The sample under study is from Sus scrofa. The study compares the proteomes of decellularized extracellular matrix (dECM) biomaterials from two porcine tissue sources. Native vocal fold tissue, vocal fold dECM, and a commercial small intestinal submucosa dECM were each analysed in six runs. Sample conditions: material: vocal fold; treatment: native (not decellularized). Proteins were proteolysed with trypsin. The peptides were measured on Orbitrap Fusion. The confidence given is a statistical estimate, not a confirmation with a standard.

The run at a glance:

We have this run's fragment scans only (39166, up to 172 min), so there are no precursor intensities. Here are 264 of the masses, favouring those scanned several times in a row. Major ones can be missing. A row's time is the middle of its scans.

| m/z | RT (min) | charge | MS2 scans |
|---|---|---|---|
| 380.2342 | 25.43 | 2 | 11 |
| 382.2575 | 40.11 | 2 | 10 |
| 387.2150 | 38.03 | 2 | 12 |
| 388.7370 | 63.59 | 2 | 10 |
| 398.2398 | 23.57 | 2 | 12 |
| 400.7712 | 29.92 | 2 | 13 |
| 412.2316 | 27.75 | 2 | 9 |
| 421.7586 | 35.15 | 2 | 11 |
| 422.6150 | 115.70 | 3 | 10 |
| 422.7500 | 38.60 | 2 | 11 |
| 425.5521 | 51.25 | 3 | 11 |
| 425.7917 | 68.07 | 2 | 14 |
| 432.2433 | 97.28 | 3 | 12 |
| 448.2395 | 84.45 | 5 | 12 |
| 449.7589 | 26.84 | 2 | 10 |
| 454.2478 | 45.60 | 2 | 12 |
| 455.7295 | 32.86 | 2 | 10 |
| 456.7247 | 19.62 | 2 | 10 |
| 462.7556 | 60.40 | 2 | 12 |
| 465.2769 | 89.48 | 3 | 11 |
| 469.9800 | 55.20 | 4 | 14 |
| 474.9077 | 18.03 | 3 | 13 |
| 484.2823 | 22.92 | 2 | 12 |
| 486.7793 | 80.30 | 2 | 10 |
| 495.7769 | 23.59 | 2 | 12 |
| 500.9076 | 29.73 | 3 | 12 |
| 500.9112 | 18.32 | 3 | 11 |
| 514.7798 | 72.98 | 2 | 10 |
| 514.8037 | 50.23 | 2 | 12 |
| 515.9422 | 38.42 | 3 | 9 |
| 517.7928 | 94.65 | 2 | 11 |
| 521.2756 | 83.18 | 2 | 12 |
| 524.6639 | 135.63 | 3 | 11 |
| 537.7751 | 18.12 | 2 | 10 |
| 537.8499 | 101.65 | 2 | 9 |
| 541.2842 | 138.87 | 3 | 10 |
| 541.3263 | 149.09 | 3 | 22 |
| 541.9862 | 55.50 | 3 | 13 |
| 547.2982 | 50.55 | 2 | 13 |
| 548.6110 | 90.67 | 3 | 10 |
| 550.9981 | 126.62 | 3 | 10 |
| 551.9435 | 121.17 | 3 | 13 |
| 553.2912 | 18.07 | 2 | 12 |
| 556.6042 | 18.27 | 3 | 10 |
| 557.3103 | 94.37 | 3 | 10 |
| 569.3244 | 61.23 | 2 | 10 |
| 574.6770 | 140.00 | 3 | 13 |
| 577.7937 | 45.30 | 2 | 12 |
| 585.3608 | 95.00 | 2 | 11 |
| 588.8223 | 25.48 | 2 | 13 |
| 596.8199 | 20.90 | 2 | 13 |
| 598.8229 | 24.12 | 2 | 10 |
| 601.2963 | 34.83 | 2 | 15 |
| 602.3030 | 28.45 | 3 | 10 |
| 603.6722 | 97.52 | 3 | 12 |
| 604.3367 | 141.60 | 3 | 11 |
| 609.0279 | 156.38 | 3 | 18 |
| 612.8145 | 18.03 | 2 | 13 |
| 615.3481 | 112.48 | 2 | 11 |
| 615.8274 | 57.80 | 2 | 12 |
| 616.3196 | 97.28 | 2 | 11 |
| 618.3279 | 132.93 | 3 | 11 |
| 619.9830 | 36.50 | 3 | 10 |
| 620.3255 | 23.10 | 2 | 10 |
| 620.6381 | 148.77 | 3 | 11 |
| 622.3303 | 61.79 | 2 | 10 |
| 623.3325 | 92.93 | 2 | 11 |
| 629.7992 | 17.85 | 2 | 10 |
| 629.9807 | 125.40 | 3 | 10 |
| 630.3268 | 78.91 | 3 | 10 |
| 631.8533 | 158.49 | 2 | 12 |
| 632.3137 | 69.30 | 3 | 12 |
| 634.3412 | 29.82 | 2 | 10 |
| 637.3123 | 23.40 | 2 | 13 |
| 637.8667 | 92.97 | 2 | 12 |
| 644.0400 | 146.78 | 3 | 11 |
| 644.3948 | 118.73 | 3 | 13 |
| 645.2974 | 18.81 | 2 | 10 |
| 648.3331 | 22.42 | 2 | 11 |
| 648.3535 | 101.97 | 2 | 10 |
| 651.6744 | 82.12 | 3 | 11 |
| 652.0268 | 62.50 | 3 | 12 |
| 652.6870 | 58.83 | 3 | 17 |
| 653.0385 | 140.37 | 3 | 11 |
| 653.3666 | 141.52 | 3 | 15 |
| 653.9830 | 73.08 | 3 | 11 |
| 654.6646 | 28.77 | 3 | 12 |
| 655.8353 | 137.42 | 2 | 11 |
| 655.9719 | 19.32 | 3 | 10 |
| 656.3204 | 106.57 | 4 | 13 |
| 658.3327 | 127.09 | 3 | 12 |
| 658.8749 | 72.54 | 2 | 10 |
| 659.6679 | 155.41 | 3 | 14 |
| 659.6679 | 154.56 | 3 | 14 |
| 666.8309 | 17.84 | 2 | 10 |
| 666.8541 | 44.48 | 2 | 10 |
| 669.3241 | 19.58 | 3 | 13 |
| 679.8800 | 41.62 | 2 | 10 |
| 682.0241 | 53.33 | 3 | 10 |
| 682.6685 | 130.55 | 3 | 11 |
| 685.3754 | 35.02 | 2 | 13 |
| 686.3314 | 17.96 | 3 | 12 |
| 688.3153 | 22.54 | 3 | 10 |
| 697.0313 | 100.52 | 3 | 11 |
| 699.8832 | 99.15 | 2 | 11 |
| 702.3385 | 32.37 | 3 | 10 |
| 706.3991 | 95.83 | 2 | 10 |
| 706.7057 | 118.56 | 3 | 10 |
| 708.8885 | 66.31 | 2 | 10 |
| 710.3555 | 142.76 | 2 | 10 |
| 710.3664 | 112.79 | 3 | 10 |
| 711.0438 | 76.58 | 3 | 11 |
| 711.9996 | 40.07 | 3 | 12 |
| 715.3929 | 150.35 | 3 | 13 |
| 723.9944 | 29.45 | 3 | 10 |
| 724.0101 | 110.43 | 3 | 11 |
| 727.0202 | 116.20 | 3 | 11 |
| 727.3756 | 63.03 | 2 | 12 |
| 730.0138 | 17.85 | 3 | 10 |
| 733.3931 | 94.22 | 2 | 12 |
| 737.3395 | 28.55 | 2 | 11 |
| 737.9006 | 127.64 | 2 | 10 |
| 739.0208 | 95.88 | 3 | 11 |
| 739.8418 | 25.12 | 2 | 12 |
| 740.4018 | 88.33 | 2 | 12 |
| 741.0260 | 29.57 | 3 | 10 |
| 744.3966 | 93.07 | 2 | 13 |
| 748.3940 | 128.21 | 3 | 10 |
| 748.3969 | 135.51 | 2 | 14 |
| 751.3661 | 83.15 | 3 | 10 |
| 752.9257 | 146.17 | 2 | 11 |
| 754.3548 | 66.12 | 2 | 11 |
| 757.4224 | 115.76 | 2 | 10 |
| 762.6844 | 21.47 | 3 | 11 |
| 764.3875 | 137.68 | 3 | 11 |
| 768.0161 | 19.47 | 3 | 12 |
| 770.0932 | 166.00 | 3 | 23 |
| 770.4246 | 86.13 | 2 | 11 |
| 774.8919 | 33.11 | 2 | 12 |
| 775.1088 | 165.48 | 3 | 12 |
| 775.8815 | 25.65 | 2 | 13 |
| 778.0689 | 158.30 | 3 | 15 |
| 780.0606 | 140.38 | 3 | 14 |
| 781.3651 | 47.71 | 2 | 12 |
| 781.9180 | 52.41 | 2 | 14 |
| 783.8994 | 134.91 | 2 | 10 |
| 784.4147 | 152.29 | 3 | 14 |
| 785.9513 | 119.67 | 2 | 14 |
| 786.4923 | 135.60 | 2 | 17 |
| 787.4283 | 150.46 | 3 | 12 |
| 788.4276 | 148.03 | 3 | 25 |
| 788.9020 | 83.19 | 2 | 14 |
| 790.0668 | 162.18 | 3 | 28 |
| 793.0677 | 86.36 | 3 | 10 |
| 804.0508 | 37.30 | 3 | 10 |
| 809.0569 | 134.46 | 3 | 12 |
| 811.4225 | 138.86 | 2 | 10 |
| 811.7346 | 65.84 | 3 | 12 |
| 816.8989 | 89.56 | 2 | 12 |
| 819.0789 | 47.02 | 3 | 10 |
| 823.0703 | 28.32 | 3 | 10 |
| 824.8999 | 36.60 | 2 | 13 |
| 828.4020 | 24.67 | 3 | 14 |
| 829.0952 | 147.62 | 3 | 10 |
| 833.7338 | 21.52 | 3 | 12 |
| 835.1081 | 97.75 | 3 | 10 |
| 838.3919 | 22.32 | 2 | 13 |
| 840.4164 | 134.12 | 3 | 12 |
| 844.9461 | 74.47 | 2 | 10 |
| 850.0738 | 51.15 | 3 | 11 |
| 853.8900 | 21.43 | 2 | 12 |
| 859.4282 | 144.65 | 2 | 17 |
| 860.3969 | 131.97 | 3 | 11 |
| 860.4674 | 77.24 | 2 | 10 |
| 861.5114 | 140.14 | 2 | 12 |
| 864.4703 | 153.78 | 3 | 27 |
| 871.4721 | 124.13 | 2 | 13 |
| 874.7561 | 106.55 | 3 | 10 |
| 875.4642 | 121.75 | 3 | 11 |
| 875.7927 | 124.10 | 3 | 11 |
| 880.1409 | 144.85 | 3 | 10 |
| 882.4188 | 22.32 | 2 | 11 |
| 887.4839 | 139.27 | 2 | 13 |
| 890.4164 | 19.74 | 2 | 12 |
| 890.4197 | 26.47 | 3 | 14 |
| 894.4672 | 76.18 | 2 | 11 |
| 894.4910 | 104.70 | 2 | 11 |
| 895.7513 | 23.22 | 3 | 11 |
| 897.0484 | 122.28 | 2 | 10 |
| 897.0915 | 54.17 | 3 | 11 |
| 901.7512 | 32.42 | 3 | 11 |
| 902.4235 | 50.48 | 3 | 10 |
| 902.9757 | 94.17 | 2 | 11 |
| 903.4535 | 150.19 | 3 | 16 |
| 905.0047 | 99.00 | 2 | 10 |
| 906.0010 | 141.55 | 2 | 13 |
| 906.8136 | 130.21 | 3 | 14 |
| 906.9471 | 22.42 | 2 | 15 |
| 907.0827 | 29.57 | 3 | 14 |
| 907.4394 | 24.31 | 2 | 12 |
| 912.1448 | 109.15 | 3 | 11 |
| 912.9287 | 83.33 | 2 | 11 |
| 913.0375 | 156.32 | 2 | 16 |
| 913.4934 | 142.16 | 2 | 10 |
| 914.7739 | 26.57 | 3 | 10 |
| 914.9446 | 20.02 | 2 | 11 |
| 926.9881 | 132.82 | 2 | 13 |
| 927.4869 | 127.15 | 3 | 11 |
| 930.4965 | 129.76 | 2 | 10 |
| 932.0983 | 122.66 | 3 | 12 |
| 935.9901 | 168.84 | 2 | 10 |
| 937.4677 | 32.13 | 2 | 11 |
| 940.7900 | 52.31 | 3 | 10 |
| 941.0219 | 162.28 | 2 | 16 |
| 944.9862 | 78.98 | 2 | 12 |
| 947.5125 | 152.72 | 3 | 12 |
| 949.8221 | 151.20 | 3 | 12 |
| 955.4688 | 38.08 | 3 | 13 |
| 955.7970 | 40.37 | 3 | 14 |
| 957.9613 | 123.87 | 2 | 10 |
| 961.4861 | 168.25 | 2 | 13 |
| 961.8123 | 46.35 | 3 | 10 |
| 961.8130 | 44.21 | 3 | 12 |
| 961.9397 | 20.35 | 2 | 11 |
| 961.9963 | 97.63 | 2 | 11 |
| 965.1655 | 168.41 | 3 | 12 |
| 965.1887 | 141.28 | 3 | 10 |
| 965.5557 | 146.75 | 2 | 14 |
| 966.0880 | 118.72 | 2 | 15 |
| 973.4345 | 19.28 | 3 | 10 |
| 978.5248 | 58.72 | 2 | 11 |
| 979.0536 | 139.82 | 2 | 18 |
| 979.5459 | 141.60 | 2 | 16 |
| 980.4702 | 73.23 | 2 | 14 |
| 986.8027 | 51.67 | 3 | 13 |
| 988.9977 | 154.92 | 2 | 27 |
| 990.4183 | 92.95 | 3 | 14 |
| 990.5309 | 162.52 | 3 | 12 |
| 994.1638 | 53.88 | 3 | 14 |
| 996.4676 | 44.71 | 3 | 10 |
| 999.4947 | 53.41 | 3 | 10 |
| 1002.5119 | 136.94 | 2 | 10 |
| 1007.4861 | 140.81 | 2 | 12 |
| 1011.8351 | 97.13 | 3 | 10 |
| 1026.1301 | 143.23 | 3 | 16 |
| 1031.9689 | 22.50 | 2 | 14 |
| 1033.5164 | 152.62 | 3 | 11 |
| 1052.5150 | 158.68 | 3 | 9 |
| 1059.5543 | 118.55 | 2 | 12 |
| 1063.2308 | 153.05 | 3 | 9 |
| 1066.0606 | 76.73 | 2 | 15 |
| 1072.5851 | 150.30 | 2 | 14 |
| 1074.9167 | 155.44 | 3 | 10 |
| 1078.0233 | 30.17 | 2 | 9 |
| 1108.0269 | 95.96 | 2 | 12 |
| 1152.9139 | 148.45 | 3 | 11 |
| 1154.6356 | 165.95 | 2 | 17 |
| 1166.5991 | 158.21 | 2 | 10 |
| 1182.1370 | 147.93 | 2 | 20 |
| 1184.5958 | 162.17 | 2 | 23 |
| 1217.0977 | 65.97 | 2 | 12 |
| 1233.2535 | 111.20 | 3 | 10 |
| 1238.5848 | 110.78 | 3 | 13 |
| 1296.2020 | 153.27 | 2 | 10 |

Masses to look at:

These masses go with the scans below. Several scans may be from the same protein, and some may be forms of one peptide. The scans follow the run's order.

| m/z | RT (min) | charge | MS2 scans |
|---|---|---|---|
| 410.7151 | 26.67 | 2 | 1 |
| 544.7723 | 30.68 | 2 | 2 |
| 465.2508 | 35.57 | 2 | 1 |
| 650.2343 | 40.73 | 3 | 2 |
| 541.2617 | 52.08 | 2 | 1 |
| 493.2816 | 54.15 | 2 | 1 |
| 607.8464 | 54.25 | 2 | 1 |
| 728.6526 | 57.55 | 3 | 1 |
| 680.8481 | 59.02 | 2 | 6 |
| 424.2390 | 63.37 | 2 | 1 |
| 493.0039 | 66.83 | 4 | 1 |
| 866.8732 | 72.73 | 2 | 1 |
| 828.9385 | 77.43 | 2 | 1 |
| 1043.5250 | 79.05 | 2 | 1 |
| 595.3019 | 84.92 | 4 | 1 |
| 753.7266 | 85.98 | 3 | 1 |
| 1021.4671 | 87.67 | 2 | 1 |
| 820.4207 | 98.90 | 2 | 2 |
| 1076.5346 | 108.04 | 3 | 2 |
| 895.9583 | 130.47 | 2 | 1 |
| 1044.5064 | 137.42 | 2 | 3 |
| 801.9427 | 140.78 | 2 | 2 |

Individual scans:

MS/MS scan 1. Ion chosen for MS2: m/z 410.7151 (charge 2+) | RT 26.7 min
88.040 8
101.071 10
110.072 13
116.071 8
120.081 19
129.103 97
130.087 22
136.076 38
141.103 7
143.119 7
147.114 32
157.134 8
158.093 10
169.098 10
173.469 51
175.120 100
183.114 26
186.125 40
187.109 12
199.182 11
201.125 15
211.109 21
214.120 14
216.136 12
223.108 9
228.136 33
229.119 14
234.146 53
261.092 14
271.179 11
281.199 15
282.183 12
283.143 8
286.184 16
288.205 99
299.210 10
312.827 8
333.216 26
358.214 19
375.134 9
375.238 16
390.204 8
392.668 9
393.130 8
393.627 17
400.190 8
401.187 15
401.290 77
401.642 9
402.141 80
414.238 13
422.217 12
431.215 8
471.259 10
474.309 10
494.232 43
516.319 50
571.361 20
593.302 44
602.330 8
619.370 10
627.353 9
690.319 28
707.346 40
Proposed peptide: LNVC(+58.01)VSK, probability 99%
Peaks accounted for:
y1-H2O: 129.10
y1-NH3: 130.09
y1: 147.11
b2-NH3: 211.11
y2-H2O: 216.14
b2: 228.14
y2: 234.15
a3: 299.21
y3: 333.22
internal-NVC(+58.01): 375.13
y4: 494.23
y5: 593.30
y6-NH3: 690.32
y6: 707.35
Probably mixed in: GKLDGNQDLIR (3+), giving y1 175.12, b2 186.13, y2 288.21, y3 401.29, b4 414.24, b5 471.26, y4 516.32

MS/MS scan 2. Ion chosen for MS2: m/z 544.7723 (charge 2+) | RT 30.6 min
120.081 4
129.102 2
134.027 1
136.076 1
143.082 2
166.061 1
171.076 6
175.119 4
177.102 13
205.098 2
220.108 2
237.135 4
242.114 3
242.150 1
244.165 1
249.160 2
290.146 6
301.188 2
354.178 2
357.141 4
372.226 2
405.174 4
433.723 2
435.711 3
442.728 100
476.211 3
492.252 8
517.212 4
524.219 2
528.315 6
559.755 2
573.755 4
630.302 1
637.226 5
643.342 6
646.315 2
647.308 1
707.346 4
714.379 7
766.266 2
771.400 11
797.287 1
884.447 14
Proposed peptide: no reliable match

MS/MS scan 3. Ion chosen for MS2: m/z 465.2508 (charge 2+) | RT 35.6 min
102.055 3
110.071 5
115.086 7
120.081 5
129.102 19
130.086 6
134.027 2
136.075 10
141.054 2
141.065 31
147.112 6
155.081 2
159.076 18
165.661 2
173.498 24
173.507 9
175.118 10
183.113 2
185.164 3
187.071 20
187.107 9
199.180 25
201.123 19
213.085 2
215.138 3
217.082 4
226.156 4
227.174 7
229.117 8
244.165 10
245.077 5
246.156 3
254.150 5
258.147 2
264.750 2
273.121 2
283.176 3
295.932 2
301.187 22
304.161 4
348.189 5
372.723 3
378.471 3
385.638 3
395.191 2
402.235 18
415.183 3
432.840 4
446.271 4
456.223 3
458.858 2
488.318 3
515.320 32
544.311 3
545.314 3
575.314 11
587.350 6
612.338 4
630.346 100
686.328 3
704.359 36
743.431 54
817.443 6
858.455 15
Proposed peptide: ADIDLTGPK, probability 99%
Peaks accounted for:
y1-H2O: 129.10
y1-NH3: 130.09
y1: 147.11
internal-GP: 155.08
a2: 159.08
b2: 187.07
internal-DI-CO: 201.12
internal-LT: 215.14
y2-H2O: 226.16
internal-DI: 229.12
y2: 244.17
y3-H2O: 283.18
y3: 301.19
y4: 402.24
b4: 415.18
y5: 515.32
y6-H2O: 612.34
y6: 630.35
b7: 686.33
y7: 743.43
y8: 858.46

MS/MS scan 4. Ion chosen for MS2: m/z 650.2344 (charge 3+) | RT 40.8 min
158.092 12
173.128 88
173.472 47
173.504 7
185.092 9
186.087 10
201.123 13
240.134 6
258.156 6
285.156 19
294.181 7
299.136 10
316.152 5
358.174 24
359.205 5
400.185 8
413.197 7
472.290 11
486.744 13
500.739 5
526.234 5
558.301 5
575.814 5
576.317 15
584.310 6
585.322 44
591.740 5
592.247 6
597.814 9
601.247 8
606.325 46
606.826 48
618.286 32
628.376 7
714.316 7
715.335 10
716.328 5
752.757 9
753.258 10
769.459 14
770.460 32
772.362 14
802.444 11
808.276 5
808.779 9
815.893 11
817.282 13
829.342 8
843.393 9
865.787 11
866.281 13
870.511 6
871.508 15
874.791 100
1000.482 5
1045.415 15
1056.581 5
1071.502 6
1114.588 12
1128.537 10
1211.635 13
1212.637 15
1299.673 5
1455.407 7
Proposed peptide: SLDEC(+58.01)C(+58.01)HSEDSTAC(+58.01)FK, probability 99%
Peaks accounted for:
a2: 173.13
b2: 201.12
y2: 294.18
b3: 316.15
y4: 526.23
y10(2+): 591.74
y10(2+) isotope: 592.25
y6: 714.32
y12(2+): 752.76
y12(2+) isotope: 753.26
y13-H2O(2+): 808.28
y13-H2O(2+) isotope: 808.78
y13(2+): 817.28
y7: 829.34
y14-H2O(2+): 865.79
y14-NH3(2+): 866.28
y14(2+): 874.79
y9: 1045.42

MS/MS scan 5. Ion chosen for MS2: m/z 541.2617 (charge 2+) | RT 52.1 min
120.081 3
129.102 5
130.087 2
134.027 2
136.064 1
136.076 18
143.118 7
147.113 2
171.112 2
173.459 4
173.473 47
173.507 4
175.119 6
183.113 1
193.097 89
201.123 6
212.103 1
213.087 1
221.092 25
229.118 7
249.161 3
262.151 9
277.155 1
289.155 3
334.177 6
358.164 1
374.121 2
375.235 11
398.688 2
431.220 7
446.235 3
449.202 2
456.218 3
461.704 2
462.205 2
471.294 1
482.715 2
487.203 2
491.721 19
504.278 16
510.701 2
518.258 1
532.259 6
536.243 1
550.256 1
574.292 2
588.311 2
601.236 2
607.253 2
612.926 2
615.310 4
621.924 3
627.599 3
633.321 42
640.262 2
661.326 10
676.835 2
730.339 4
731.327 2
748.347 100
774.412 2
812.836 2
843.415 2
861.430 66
Proposed peptide: GYLDEELSR, probability 99%
Peaks accounted for:
Y immonium: 136.08
y1: 175.12
internal-LS-H2O: 183.11
a2: 193.10
internal-LS: 201.12
b2: 221.09
internal-LD: 229.12
internal-YL-CO: 249.16
y2: 262.15
internal-YL: 277.16
b3: 334.18
internal-LDE: 358.16
internal-DEE: 374.12
y3: 375.24
y7(2+): 431.22
b4: 449.20
internal-LDEE: 487.20
y4: 504.28
prec-H2O(2+): 532.26
y5-H2O: 615.31
y5: 633.32
y6-H2O: 730.34
y6-NH3: 731.33
y6: 748.35
y7-H2O: 843.42
y7: 861.43

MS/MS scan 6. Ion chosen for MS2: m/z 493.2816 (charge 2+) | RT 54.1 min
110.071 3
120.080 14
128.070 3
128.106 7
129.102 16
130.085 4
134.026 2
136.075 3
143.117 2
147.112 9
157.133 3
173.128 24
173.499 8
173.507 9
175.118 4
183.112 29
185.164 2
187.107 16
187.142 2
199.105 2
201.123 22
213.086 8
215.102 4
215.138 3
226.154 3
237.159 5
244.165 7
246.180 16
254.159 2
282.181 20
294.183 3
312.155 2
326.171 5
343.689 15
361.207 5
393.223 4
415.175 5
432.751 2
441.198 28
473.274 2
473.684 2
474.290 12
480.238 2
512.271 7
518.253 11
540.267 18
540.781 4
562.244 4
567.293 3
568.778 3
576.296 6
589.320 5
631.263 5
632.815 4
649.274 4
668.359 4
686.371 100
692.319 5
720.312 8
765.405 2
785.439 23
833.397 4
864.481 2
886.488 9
Proposed peptide: VTVPDIDVK, probability 99%
Peaks accounted for:
y1-H2O: 129.10
y1-NH3: 130.09
y1: 147.11
a2: 173.13
b2-H2O: 183.11
internal-DV-CO: 187.11
b2: 201.12
internal-PD: 213.09
internal-DV: 215.10
y2: 246.18
b3-H2O: 282.18
internal-VPD: 312.16
internal-PDI: 326.17
y6(2+): 343.69
y3: 361.21
y7(2+): 393.22
internal-PDID: 441.20
y4: 474.29
b5: 512.27
internal-PDIDV: 540.27
y5: 589.32
y6-H2O: 668.36
y6: 686.37
y7: 785.44
y8: 886.49

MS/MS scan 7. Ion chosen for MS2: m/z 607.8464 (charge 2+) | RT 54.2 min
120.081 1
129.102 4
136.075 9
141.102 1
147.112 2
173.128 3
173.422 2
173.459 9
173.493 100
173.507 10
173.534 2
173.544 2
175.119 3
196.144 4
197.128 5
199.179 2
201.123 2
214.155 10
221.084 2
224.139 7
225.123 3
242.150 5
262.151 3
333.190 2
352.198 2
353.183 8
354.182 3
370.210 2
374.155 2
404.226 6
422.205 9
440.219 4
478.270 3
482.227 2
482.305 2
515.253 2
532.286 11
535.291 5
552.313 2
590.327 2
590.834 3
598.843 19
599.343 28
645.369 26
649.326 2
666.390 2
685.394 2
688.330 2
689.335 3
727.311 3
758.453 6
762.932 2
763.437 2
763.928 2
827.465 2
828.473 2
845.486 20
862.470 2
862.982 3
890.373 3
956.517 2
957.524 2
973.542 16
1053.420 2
Proposed peptide: QLQSIIQAASR, probability 99%
Peaks accounted for:
internal-SI-CO: 173.13
y1: 175.12
internal-SI: 201.12
a2: 214.16
b2-H2O: 224.14
b2-NH3: 225.12
b2: 242.15
y2: 262.15
y3: 333.19
b3-H2O: 352.20
b3-NH3: 353.18
b3: 370.21
y4: 404.23
b4-NH3: 440.22
y9-H2O(2+): 478.27
y5-NH3: 515.25
y5: 532.29
b5-H2O: 552.31
prec-H2O(2+): 598.84
prec-H2O(2+) isotope: 599.34
y6: 645.37
b6-NH3: 666.39
y7: 758.45
y8: 845.49
y9-NH3: 956.52
y9-NH3 isotope: 957.52
y9: 973.54

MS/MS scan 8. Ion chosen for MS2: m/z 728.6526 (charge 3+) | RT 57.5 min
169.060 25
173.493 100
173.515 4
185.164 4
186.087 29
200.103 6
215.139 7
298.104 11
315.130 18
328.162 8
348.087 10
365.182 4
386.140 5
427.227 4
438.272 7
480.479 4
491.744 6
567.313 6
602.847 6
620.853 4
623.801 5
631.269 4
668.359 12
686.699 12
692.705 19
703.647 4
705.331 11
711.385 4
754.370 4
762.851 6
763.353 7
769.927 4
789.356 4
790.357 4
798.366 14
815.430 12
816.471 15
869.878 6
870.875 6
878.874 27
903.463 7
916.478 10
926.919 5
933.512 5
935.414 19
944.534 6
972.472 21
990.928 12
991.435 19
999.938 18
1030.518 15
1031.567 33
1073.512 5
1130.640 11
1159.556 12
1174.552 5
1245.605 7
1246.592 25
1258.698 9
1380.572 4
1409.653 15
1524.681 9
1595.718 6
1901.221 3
Proposed peptide: GQELC(+58.01)ADYSENTFTEYKK, probability 99%
Peaks accounted for:
b2-NH3: 169.06
b2: 186.09
b3-NH3: 298.10
b3: 315.13
internal-C(+58.01)AD: 348.09
y3: 438.27
y4: 567.31
y10(2+): 623.80
y5: 668.36
y11(2+): 705.33
y12(2+): 762.85
y12(2+) isotope: 763.35
y13-H2O(2+): 789.36
y13(2+): 798.37
y6: 815.43
y14(2+): 878.87
y7: 916.48
y15(2+): 935.41
y16-H2O(2+): 990.93
y16-H2O(2+) isotope: 991.44
y16(2+): 999.94
y8: 1030.52
y9: 1159.56
y10: 1246.59
y11: 1409.65
y12: 1524.68
y13: 1595.72
Probably mixed in: AQQVSQGLDVLTAK (2+), giving b2 200.10, b3 328.16, b4 427.23, y10 1031.57, y11 1130.64, y12 1258.70

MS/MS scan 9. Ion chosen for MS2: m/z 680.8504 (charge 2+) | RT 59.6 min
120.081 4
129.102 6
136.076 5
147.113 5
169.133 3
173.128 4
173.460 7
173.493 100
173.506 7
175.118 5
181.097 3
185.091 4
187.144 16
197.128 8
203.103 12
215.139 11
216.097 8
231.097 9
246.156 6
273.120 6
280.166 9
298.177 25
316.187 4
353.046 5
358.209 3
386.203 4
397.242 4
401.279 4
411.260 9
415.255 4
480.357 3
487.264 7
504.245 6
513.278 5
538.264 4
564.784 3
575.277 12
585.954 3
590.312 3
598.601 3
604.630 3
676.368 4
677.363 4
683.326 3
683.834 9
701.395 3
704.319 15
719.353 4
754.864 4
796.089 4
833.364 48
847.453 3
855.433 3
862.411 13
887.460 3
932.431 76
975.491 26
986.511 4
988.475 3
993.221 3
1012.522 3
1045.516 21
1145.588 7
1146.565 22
Proposed peptide: LTTIVEEAEEAR, probability 99%
Peaks accounted for:
y1: 175.12
internal-TT-H2O: 185.09
a2: 187.14
b2-H2O: 197.13
internal-TT: 203.10
b2: 215.14
y2: 246.16
b3-H2O: 298.18
b3: 316.19
b4-H2O: 411.26
internal-TTIV: 415.26
y4: 504.25
y10-H2O(2+): 564.78
y5: 575.28
y6: 704.32
y7: 833.36
y8: 932.43
b9: 986.51
y9: 1045.52
y10: 1146.57
Probably mixed in: NTGIIC(+58.01)TIGPASR (2+), giving b2 216.10, b3 273.12, b4 386.20, y5 487.26, y7 701.40, y8 862.41, y9 975.49

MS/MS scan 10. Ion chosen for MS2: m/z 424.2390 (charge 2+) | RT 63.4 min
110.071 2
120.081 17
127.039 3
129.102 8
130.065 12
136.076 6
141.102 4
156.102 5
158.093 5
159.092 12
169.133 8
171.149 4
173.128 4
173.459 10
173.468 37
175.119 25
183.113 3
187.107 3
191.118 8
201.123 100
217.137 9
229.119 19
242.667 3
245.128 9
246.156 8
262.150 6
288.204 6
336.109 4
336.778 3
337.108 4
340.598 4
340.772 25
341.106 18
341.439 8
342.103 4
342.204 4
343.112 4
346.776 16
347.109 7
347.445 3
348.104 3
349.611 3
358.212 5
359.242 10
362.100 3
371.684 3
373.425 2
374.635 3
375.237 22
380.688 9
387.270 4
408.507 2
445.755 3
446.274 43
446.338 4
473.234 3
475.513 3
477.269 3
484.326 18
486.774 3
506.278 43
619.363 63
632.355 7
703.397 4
Proposed peptide: DILMISR, probability 99%
Peaks accounted for:
y1-NH3: 158.09
y1: 175.12
a2: 201.12
b2: 229.12
y2-NH3: 245.13
y2: 262.15
b3: 342.20
y3-NH3: 358.21
y3: 375.24
y4: 506.28
y5: 619.36

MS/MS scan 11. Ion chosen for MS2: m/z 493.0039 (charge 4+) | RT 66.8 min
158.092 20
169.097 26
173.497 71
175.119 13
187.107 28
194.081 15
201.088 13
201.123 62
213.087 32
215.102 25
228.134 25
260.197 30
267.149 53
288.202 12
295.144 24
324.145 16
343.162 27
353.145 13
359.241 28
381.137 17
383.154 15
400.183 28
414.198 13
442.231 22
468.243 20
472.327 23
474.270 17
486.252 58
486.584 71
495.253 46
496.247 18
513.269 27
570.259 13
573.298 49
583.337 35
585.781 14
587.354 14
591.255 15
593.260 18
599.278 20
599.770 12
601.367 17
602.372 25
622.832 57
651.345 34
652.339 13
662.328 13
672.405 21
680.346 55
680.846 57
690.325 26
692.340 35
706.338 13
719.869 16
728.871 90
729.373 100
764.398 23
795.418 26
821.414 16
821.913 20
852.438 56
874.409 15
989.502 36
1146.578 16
Proposed peptide: VDINAPDVGVHGPDWHLK, probability 99%
Peaks accounted for:
a2: 187.11
b2: 215.10
y2: 260.20
internal-DIN: 343.16
internal-DINA: 414.20
b4: 442.23
y13(3+): 486.25
y13(3+) isotope: 486.58
y8(2+): 495.25
b5-NH3: 496.25
b5: 513.27
y10(2+): 573.30
y4: 583.34
y11(2+): 622.83
y12(2+): 680.35
y12(2+) isotope: 680.85
y13-H2O(2+): 719.87
y13(2+): 728.87
y13(2+) isotope: 729.37
y14(2+): 764.40
y6: 795.42
y15(2+): 821.41
y15(2+) isotope: 821.91
y7: 852.44
y8: 989.50

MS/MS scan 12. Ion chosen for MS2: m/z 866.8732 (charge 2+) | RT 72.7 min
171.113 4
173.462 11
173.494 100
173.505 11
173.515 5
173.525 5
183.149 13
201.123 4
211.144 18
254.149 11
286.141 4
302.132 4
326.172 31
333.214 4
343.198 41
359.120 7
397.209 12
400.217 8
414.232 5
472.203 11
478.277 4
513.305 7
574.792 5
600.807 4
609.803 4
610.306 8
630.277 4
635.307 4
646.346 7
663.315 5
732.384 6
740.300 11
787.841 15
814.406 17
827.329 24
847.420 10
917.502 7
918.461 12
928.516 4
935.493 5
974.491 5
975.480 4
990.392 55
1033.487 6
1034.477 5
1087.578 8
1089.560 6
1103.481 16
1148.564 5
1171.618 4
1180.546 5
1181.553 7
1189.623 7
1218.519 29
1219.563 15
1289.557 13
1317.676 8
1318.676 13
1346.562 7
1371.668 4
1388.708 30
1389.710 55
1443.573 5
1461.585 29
Proposed peptide: ASLN(+0.98)GADIYSGC(+58.01)C(+58.01)TLK, probability 99%
Peaks accounted for:
b3-H2O: 254.15
internal-LN(+0.98)G: 286.14
internal-N(+0.98)GAD: 359.12
b7: 630.28
y6: 740.30
y14(2+): 787.84
y7: 827.33
y8: 990.39
y9: 1103.48
y10: 1218.52
y11: 1289.56
y12: 1346.56
y13-H2O: 1443.57
y13: 1461.59

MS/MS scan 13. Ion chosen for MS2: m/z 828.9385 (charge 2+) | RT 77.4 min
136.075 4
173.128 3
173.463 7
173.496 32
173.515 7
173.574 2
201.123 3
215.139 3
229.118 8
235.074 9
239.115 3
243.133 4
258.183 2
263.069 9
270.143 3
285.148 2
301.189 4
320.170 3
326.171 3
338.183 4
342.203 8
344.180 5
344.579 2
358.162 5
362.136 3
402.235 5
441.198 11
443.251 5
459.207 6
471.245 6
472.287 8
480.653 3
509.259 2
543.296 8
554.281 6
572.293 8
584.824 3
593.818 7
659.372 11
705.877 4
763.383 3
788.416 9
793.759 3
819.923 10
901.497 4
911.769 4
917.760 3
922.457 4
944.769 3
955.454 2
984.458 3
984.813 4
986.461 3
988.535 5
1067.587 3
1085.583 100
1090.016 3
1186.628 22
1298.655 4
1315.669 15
Proposed peptide: LDIETPSLEGTVTGPK, probability 99%
Peaks accounted for:
a2: 201.12
internal-IE-CO: 215.14
b2: 229.12
internal-IE: 243.13
y3: 301.19
internal-IET-H2O: 326.17
b3: 342.20
internal-IET: 344.18
internal-DIE: 358.16
y4: 402.24
a4: 443.25
internal-DIET: 459.21
b4: 471.25
y11(2+): 543.30
b5-H2O: 554.28
b5: 572.29
y12(2+): 593.82
y7: 659.37
y14-H2O(2+): 705.88
y15-H2O(2+): 763.38
y8: 788.42
y9: 901.50
y10: 988.54
y11: 1085.58
y12: 1186.63
y13-NH3: 1298.66
y13: 1315.67

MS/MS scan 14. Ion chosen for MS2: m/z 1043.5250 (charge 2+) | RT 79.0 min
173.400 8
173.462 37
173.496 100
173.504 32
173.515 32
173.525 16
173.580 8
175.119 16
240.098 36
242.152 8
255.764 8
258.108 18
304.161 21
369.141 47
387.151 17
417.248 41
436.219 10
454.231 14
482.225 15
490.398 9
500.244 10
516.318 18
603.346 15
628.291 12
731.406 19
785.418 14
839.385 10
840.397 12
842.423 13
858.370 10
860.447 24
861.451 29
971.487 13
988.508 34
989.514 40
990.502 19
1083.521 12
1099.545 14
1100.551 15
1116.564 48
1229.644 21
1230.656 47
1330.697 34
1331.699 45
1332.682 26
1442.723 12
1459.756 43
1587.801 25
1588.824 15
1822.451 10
Proposed peptide: EQELQQTLQQEQSVLER, probability 99%
Peaks accounted for:
y1: 175.12
b2-H2O: 240.10
internal-LQ: 242.15
b2: 258.11
y2: 304.16
b3-H2O: 369.14
b3: 387.15
y3: 417.25
b4-H2O: 482.23
y4: 516.32
y5: 603.35
b5: 628.29
y6: 731.41
b7-H2O: 839.39
y7: 860.45
y8-NH3: 971.49
y8: 988.51
y8 isotope: 989.51
y9-NH3: 1099.55
y9-NH3 isotope: 1100.55
y9: 1116.56
y10: 1229.64
y11: 1330.70
y11 isotope: 1331.70

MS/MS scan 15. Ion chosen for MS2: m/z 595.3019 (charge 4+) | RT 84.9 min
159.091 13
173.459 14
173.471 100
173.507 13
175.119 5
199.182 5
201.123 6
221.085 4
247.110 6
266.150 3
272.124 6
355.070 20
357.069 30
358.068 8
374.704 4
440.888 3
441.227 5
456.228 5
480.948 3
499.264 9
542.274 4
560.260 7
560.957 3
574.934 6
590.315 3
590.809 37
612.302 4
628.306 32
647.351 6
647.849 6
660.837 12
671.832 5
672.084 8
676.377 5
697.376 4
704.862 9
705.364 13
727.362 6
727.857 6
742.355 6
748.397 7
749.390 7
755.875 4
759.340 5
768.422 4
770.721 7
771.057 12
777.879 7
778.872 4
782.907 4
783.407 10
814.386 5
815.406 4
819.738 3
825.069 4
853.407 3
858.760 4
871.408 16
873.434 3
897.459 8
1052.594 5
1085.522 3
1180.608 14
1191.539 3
Proposed peptide: RVDGAEWGVDLPSVEAQLGSHR, probability 99%
Peaks accounted for:
W immonium: 159.09
y1: 175.12
internal-VDG: 272.12
y4: 456.23
b5: 499.26
y10(2+): 542.27
y11(2+): 590.81
internal-PSVEAQ: 612.30
b6: 628.31
y12(2+): 647.35
y12(2+) isotope: 647.85
y6: 697.38
y13(2+): 704.86
y13(2+) isotope: 705.36
y7: 768.42
y15(2+): 782.91
b7: 814.39
b8-H2O: 853.41
b8: 871.41
y8: 897.46
y11: 1180.61

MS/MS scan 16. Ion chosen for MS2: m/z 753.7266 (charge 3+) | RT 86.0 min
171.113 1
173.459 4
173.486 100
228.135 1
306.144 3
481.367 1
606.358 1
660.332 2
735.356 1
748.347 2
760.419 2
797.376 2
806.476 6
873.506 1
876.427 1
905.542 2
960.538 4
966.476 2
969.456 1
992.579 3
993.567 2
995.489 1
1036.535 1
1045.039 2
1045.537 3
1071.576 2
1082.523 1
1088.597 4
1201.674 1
Proposed peptide: AVTGYKDPYSGQSVSLFQALK, probability 90%
Peaks accounted for:
b2: 171.11
y5: 606.36
b7: 735.36
y7: 806.48
y8: 905.54
y9: 992.58
b9: 995.49
y19-NH3(2+): 1036.54
y19(2+): 1045.04
y19(2+) isotope: 1045.54
b10: 1082.52
Probably mixed in: AAYLQSLNSADLLK (2+), giving b3 306.14, y7 760.42, y8 873.51, y9 960.54, y10 1088.60, y11 1201.67

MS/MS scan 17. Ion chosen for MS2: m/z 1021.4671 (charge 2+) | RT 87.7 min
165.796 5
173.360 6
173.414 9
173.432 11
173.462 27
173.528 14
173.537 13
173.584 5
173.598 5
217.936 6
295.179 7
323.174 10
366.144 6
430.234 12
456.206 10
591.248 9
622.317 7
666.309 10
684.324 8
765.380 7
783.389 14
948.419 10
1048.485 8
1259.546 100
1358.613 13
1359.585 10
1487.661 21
Proposed peptide: GPSVDVEVPDVDLEC(+58.01)PDAK, probability 90%
Peaks accounted for:
b4-H2O: 323.17
y4: 430.23
b5: 456.21
y5: 591.25
b7-H2O: 666.31
b7: 684.32
b8-H2O: 765.38
b8: 783.39
y11: 1259.55
y12: 1358.61
y13: 1487.66

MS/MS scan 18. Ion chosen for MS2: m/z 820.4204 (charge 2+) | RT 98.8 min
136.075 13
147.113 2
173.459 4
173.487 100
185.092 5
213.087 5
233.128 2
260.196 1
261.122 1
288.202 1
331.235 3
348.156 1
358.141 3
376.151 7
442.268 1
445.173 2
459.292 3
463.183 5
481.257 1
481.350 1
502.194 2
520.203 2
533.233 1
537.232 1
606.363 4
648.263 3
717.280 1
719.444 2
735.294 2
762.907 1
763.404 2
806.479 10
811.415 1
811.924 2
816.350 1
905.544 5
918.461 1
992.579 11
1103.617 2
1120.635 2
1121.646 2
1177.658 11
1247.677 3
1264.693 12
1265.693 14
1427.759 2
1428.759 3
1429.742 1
Compared with scan 16, this peptide measures about 619.33 Da lighter. The peaks in common include that scan's y5, y7, y8 and y9. Moved by the same mass: scan 16's b9 to 376.15 (b3 here), b10 to 463.18 (b4 here).
Proposed peptide: DPYSGQSVSLFQALK, probability 99%
Peaks accounted for:
Y immonium: 136.08
y1: 147.11
a2: 185.09
b2: 213.09
internal-PY-CO: 233.13
y2: 260.20
internal-PY: 261.12
y3: 331.24
a3: 348.16
b3-H2O: 358.14
b3: 376.15
y4-NH3: 442.27
b4-H2O: 445.17
y4: 459.29
b4: 463.18
b5-H2O: 502.19
b5: 520.20
internal-PYSGQ: 533.23
y5: 606.36
b6: 648.26
b7-H2O: 717.28
y6: 719.44
b7: 735.29
y14(2+): 762.91
y14(2+) isotope: 763.40
y7: 806.48
prec-H2O(2+): 811.42
prec-H2O(2+) isotope: 811.92
b8-H2O: 816.35
y8: 905.54
y9: 992.58
y10-NH3: 1103.62
y10: 1120.64
y10 isotope: 1121.65
y11: 1177.66
y12: 1264.69
y12 isotope: 1265.69
y13: 1427.76
y13 isotope: 1428.76

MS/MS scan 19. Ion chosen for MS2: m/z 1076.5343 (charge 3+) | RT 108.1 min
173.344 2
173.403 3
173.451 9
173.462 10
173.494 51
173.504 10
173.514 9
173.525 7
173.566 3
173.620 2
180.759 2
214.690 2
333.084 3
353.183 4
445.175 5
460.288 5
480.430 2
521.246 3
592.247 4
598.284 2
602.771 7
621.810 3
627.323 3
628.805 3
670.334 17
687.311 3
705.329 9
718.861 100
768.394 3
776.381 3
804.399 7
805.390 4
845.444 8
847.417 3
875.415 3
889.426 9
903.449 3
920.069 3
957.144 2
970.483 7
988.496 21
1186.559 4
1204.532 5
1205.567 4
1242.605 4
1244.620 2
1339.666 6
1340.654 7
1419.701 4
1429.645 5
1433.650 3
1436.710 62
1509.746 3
Proposed peptide: VLSSSGSEAAVPSVC(+58.01)FLVPPPNQEAQDAITR, probability 90%
Peaks accounted for:
internal-PSVC(+58.01): 445.18
y4: 460.29
internal-VC(+58.01)FL: 521.25
internal-PSVC(+58.01)F: 592.25
y11(2+): 621.81
y12(2+): 670.33
internal-PSVC(+58.01)FL: 705.33
y13(2+): 718.86
y14(2+): 768.39
b10: 889.43
y8: 903.45
b11-H2O: 970.48
b11: 988.50
y11: 1242.61
y12: 1339.67
y25-NH3(2+): 1340.65
y13: 1436.71

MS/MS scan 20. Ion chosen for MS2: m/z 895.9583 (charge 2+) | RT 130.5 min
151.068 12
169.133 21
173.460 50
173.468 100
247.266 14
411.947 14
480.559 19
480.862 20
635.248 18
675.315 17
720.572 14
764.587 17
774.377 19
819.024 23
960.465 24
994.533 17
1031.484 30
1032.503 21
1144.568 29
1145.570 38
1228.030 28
Proposed peptide: YLQELLAWVEENQR, probability 90%
Peaks accounted for:
y5: 675.32
y6: 774.38
y7: 960.47
y8: 1031.48
y9: 1144.57
y9 isotope: 1145.57

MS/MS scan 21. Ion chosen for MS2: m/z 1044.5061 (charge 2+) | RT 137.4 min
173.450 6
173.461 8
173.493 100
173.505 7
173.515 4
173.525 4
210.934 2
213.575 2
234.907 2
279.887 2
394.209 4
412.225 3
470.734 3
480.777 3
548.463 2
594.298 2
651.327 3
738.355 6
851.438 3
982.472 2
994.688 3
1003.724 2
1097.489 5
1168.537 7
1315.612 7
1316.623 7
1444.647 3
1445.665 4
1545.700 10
Proposed peptide: AGTLSITEFADMLSGSAGGFR, probability 99%
Peaks accounted for:
b5-H2O: 412.23
y6: 594.30
y7: 651.33
y8: 738.36
y9: 851.44
y10: 982.47
y11: 1097.49
y12: 1168.54
y13: 1315.61
y13 isotope: 1316.62
y14: 1444.65
y15: 1545.70

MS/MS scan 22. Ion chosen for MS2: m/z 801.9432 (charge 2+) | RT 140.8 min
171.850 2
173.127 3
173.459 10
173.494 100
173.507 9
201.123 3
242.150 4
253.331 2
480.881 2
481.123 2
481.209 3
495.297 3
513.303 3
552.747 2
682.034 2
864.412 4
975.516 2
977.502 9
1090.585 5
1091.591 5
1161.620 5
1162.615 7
Proposed peptide: SLLQAILQTEDMLK, probability 90%
Peaks accounted for:
a2: 173.13
b2: 201.12
b5-H2O: 495.30
b5: 513.30
y7: 864.41
y8: 977.50
y9: 1090.59
y9 isotope: 1091.59
y10: 1161.62
y10 isotope: 1162.62

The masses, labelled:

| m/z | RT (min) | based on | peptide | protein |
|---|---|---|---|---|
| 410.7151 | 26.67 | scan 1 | LNVC(+58.01)VSK | HNRNPL |
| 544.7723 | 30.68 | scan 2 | unknown | - |
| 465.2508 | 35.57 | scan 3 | ADIDLTGPK | AHNAK |
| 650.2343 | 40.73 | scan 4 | SLDEC(+58.01)C(+58.01)HSEDSTAC(+58.01)FK | Vitamin D-binding protein (A0A8D0T3D6) |
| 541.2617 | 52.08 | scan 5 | GYLDEELSR | Plectin (A0A480IPA8) |
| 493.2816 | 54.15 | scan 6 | VTVPDIDVK | AHNAK |
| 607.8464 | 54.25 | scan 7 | QLQSIIQAASR | Desmoplakin (A0A480EUM4) |
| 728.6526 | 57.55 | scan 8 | GQELC(+58.01)ADYSENTFTEYKK | Vitamin D-binding protein (A0A8D0T3D6) |
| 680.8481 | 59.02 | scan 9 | LTTIVEEAEEAR | a variant or close relative of Plectin (A0A480IPA8) |
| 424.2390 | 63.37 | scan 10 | DILMISR | IGHG |
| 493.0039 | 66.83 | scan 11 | VDINAPDVGVHGPDWHLK | AHNAK |
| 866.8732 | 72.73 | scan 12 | ASLN(+0.98)GADIYSGC(+58.01)C(+58.01)TLK | HNRNPL |
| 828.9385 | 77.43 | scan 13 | LDIETPSLEGTVTGPK | AHNAK |
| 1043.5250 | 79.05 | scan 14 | EQELQQTLQQEQSVLER | Plectin (A0A480IPA8) |
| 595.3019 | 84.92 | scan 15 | RVDGAEWGVDLPSVEAQLGSHR | Plectin (A0A480IPA8) |
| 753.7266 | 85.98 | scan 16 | AVTGYKDPYSGQSVSLFQALK | Plectin (A0A480IPA8) |
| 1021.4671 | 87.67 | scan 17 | GPSVDVEVPDVDLEC(+58.01)PDAK | AHNAK |
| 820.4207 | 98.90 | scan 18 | DPYSGQSVSLFQALK | Plectin (A0A480IPA8) |
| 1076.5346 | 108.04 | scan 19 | VLSSSGSEAAVPSVC(+58.01)FLVPPPNQEAQDAITR | Plectin (A0A480IPA8) |
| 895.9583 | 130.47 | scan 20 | YLQELLAWVEENQR | Plectin (A0A480IPA8) |
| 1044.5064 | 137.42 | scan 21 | AGTLSITEFADMLSGSAGGFR | Plectin (A0A480IPA8) |
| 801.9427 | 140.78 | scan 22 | SLLQAILQTEDMLK | Desmoplakin (A0A480EUM4) |

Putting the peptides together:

- Scans 1 and 12: 2 peptides of Heterogeneous nuclear ribonucleoprotein L (HNRNPL, A0A4X1T2K0). These scans cover residues 246-261 and 483-489 of its 623 residues.
- Scans 3, 6, 11, 13 and 17: 5 peptides of AHNAK nucleoprotein (AHNAK, A0ABB5UP96). These scans cover residues 541-556, 598-606, 903-911, 1619-1636 and 2202-2220 of its 6127 residues.
- Scans 4 and 8: 2 peptides of Vitamin D-binding protein (GC, A0A8D0T3D6). These scans cover residues 383-398 and 415-432 of its 485 residues.
- Scans 5, 9, 14, 15, 16, 18, 19, 20 and 21: 9 peptides of Plectin (A0A480IPA8) or of its close relatives.
- Scans 7 and 22: 2 peptides of Desmoplakin (A0A480EUM4). These scans cover residues 280-290 and 781-794 of its 2885 residues.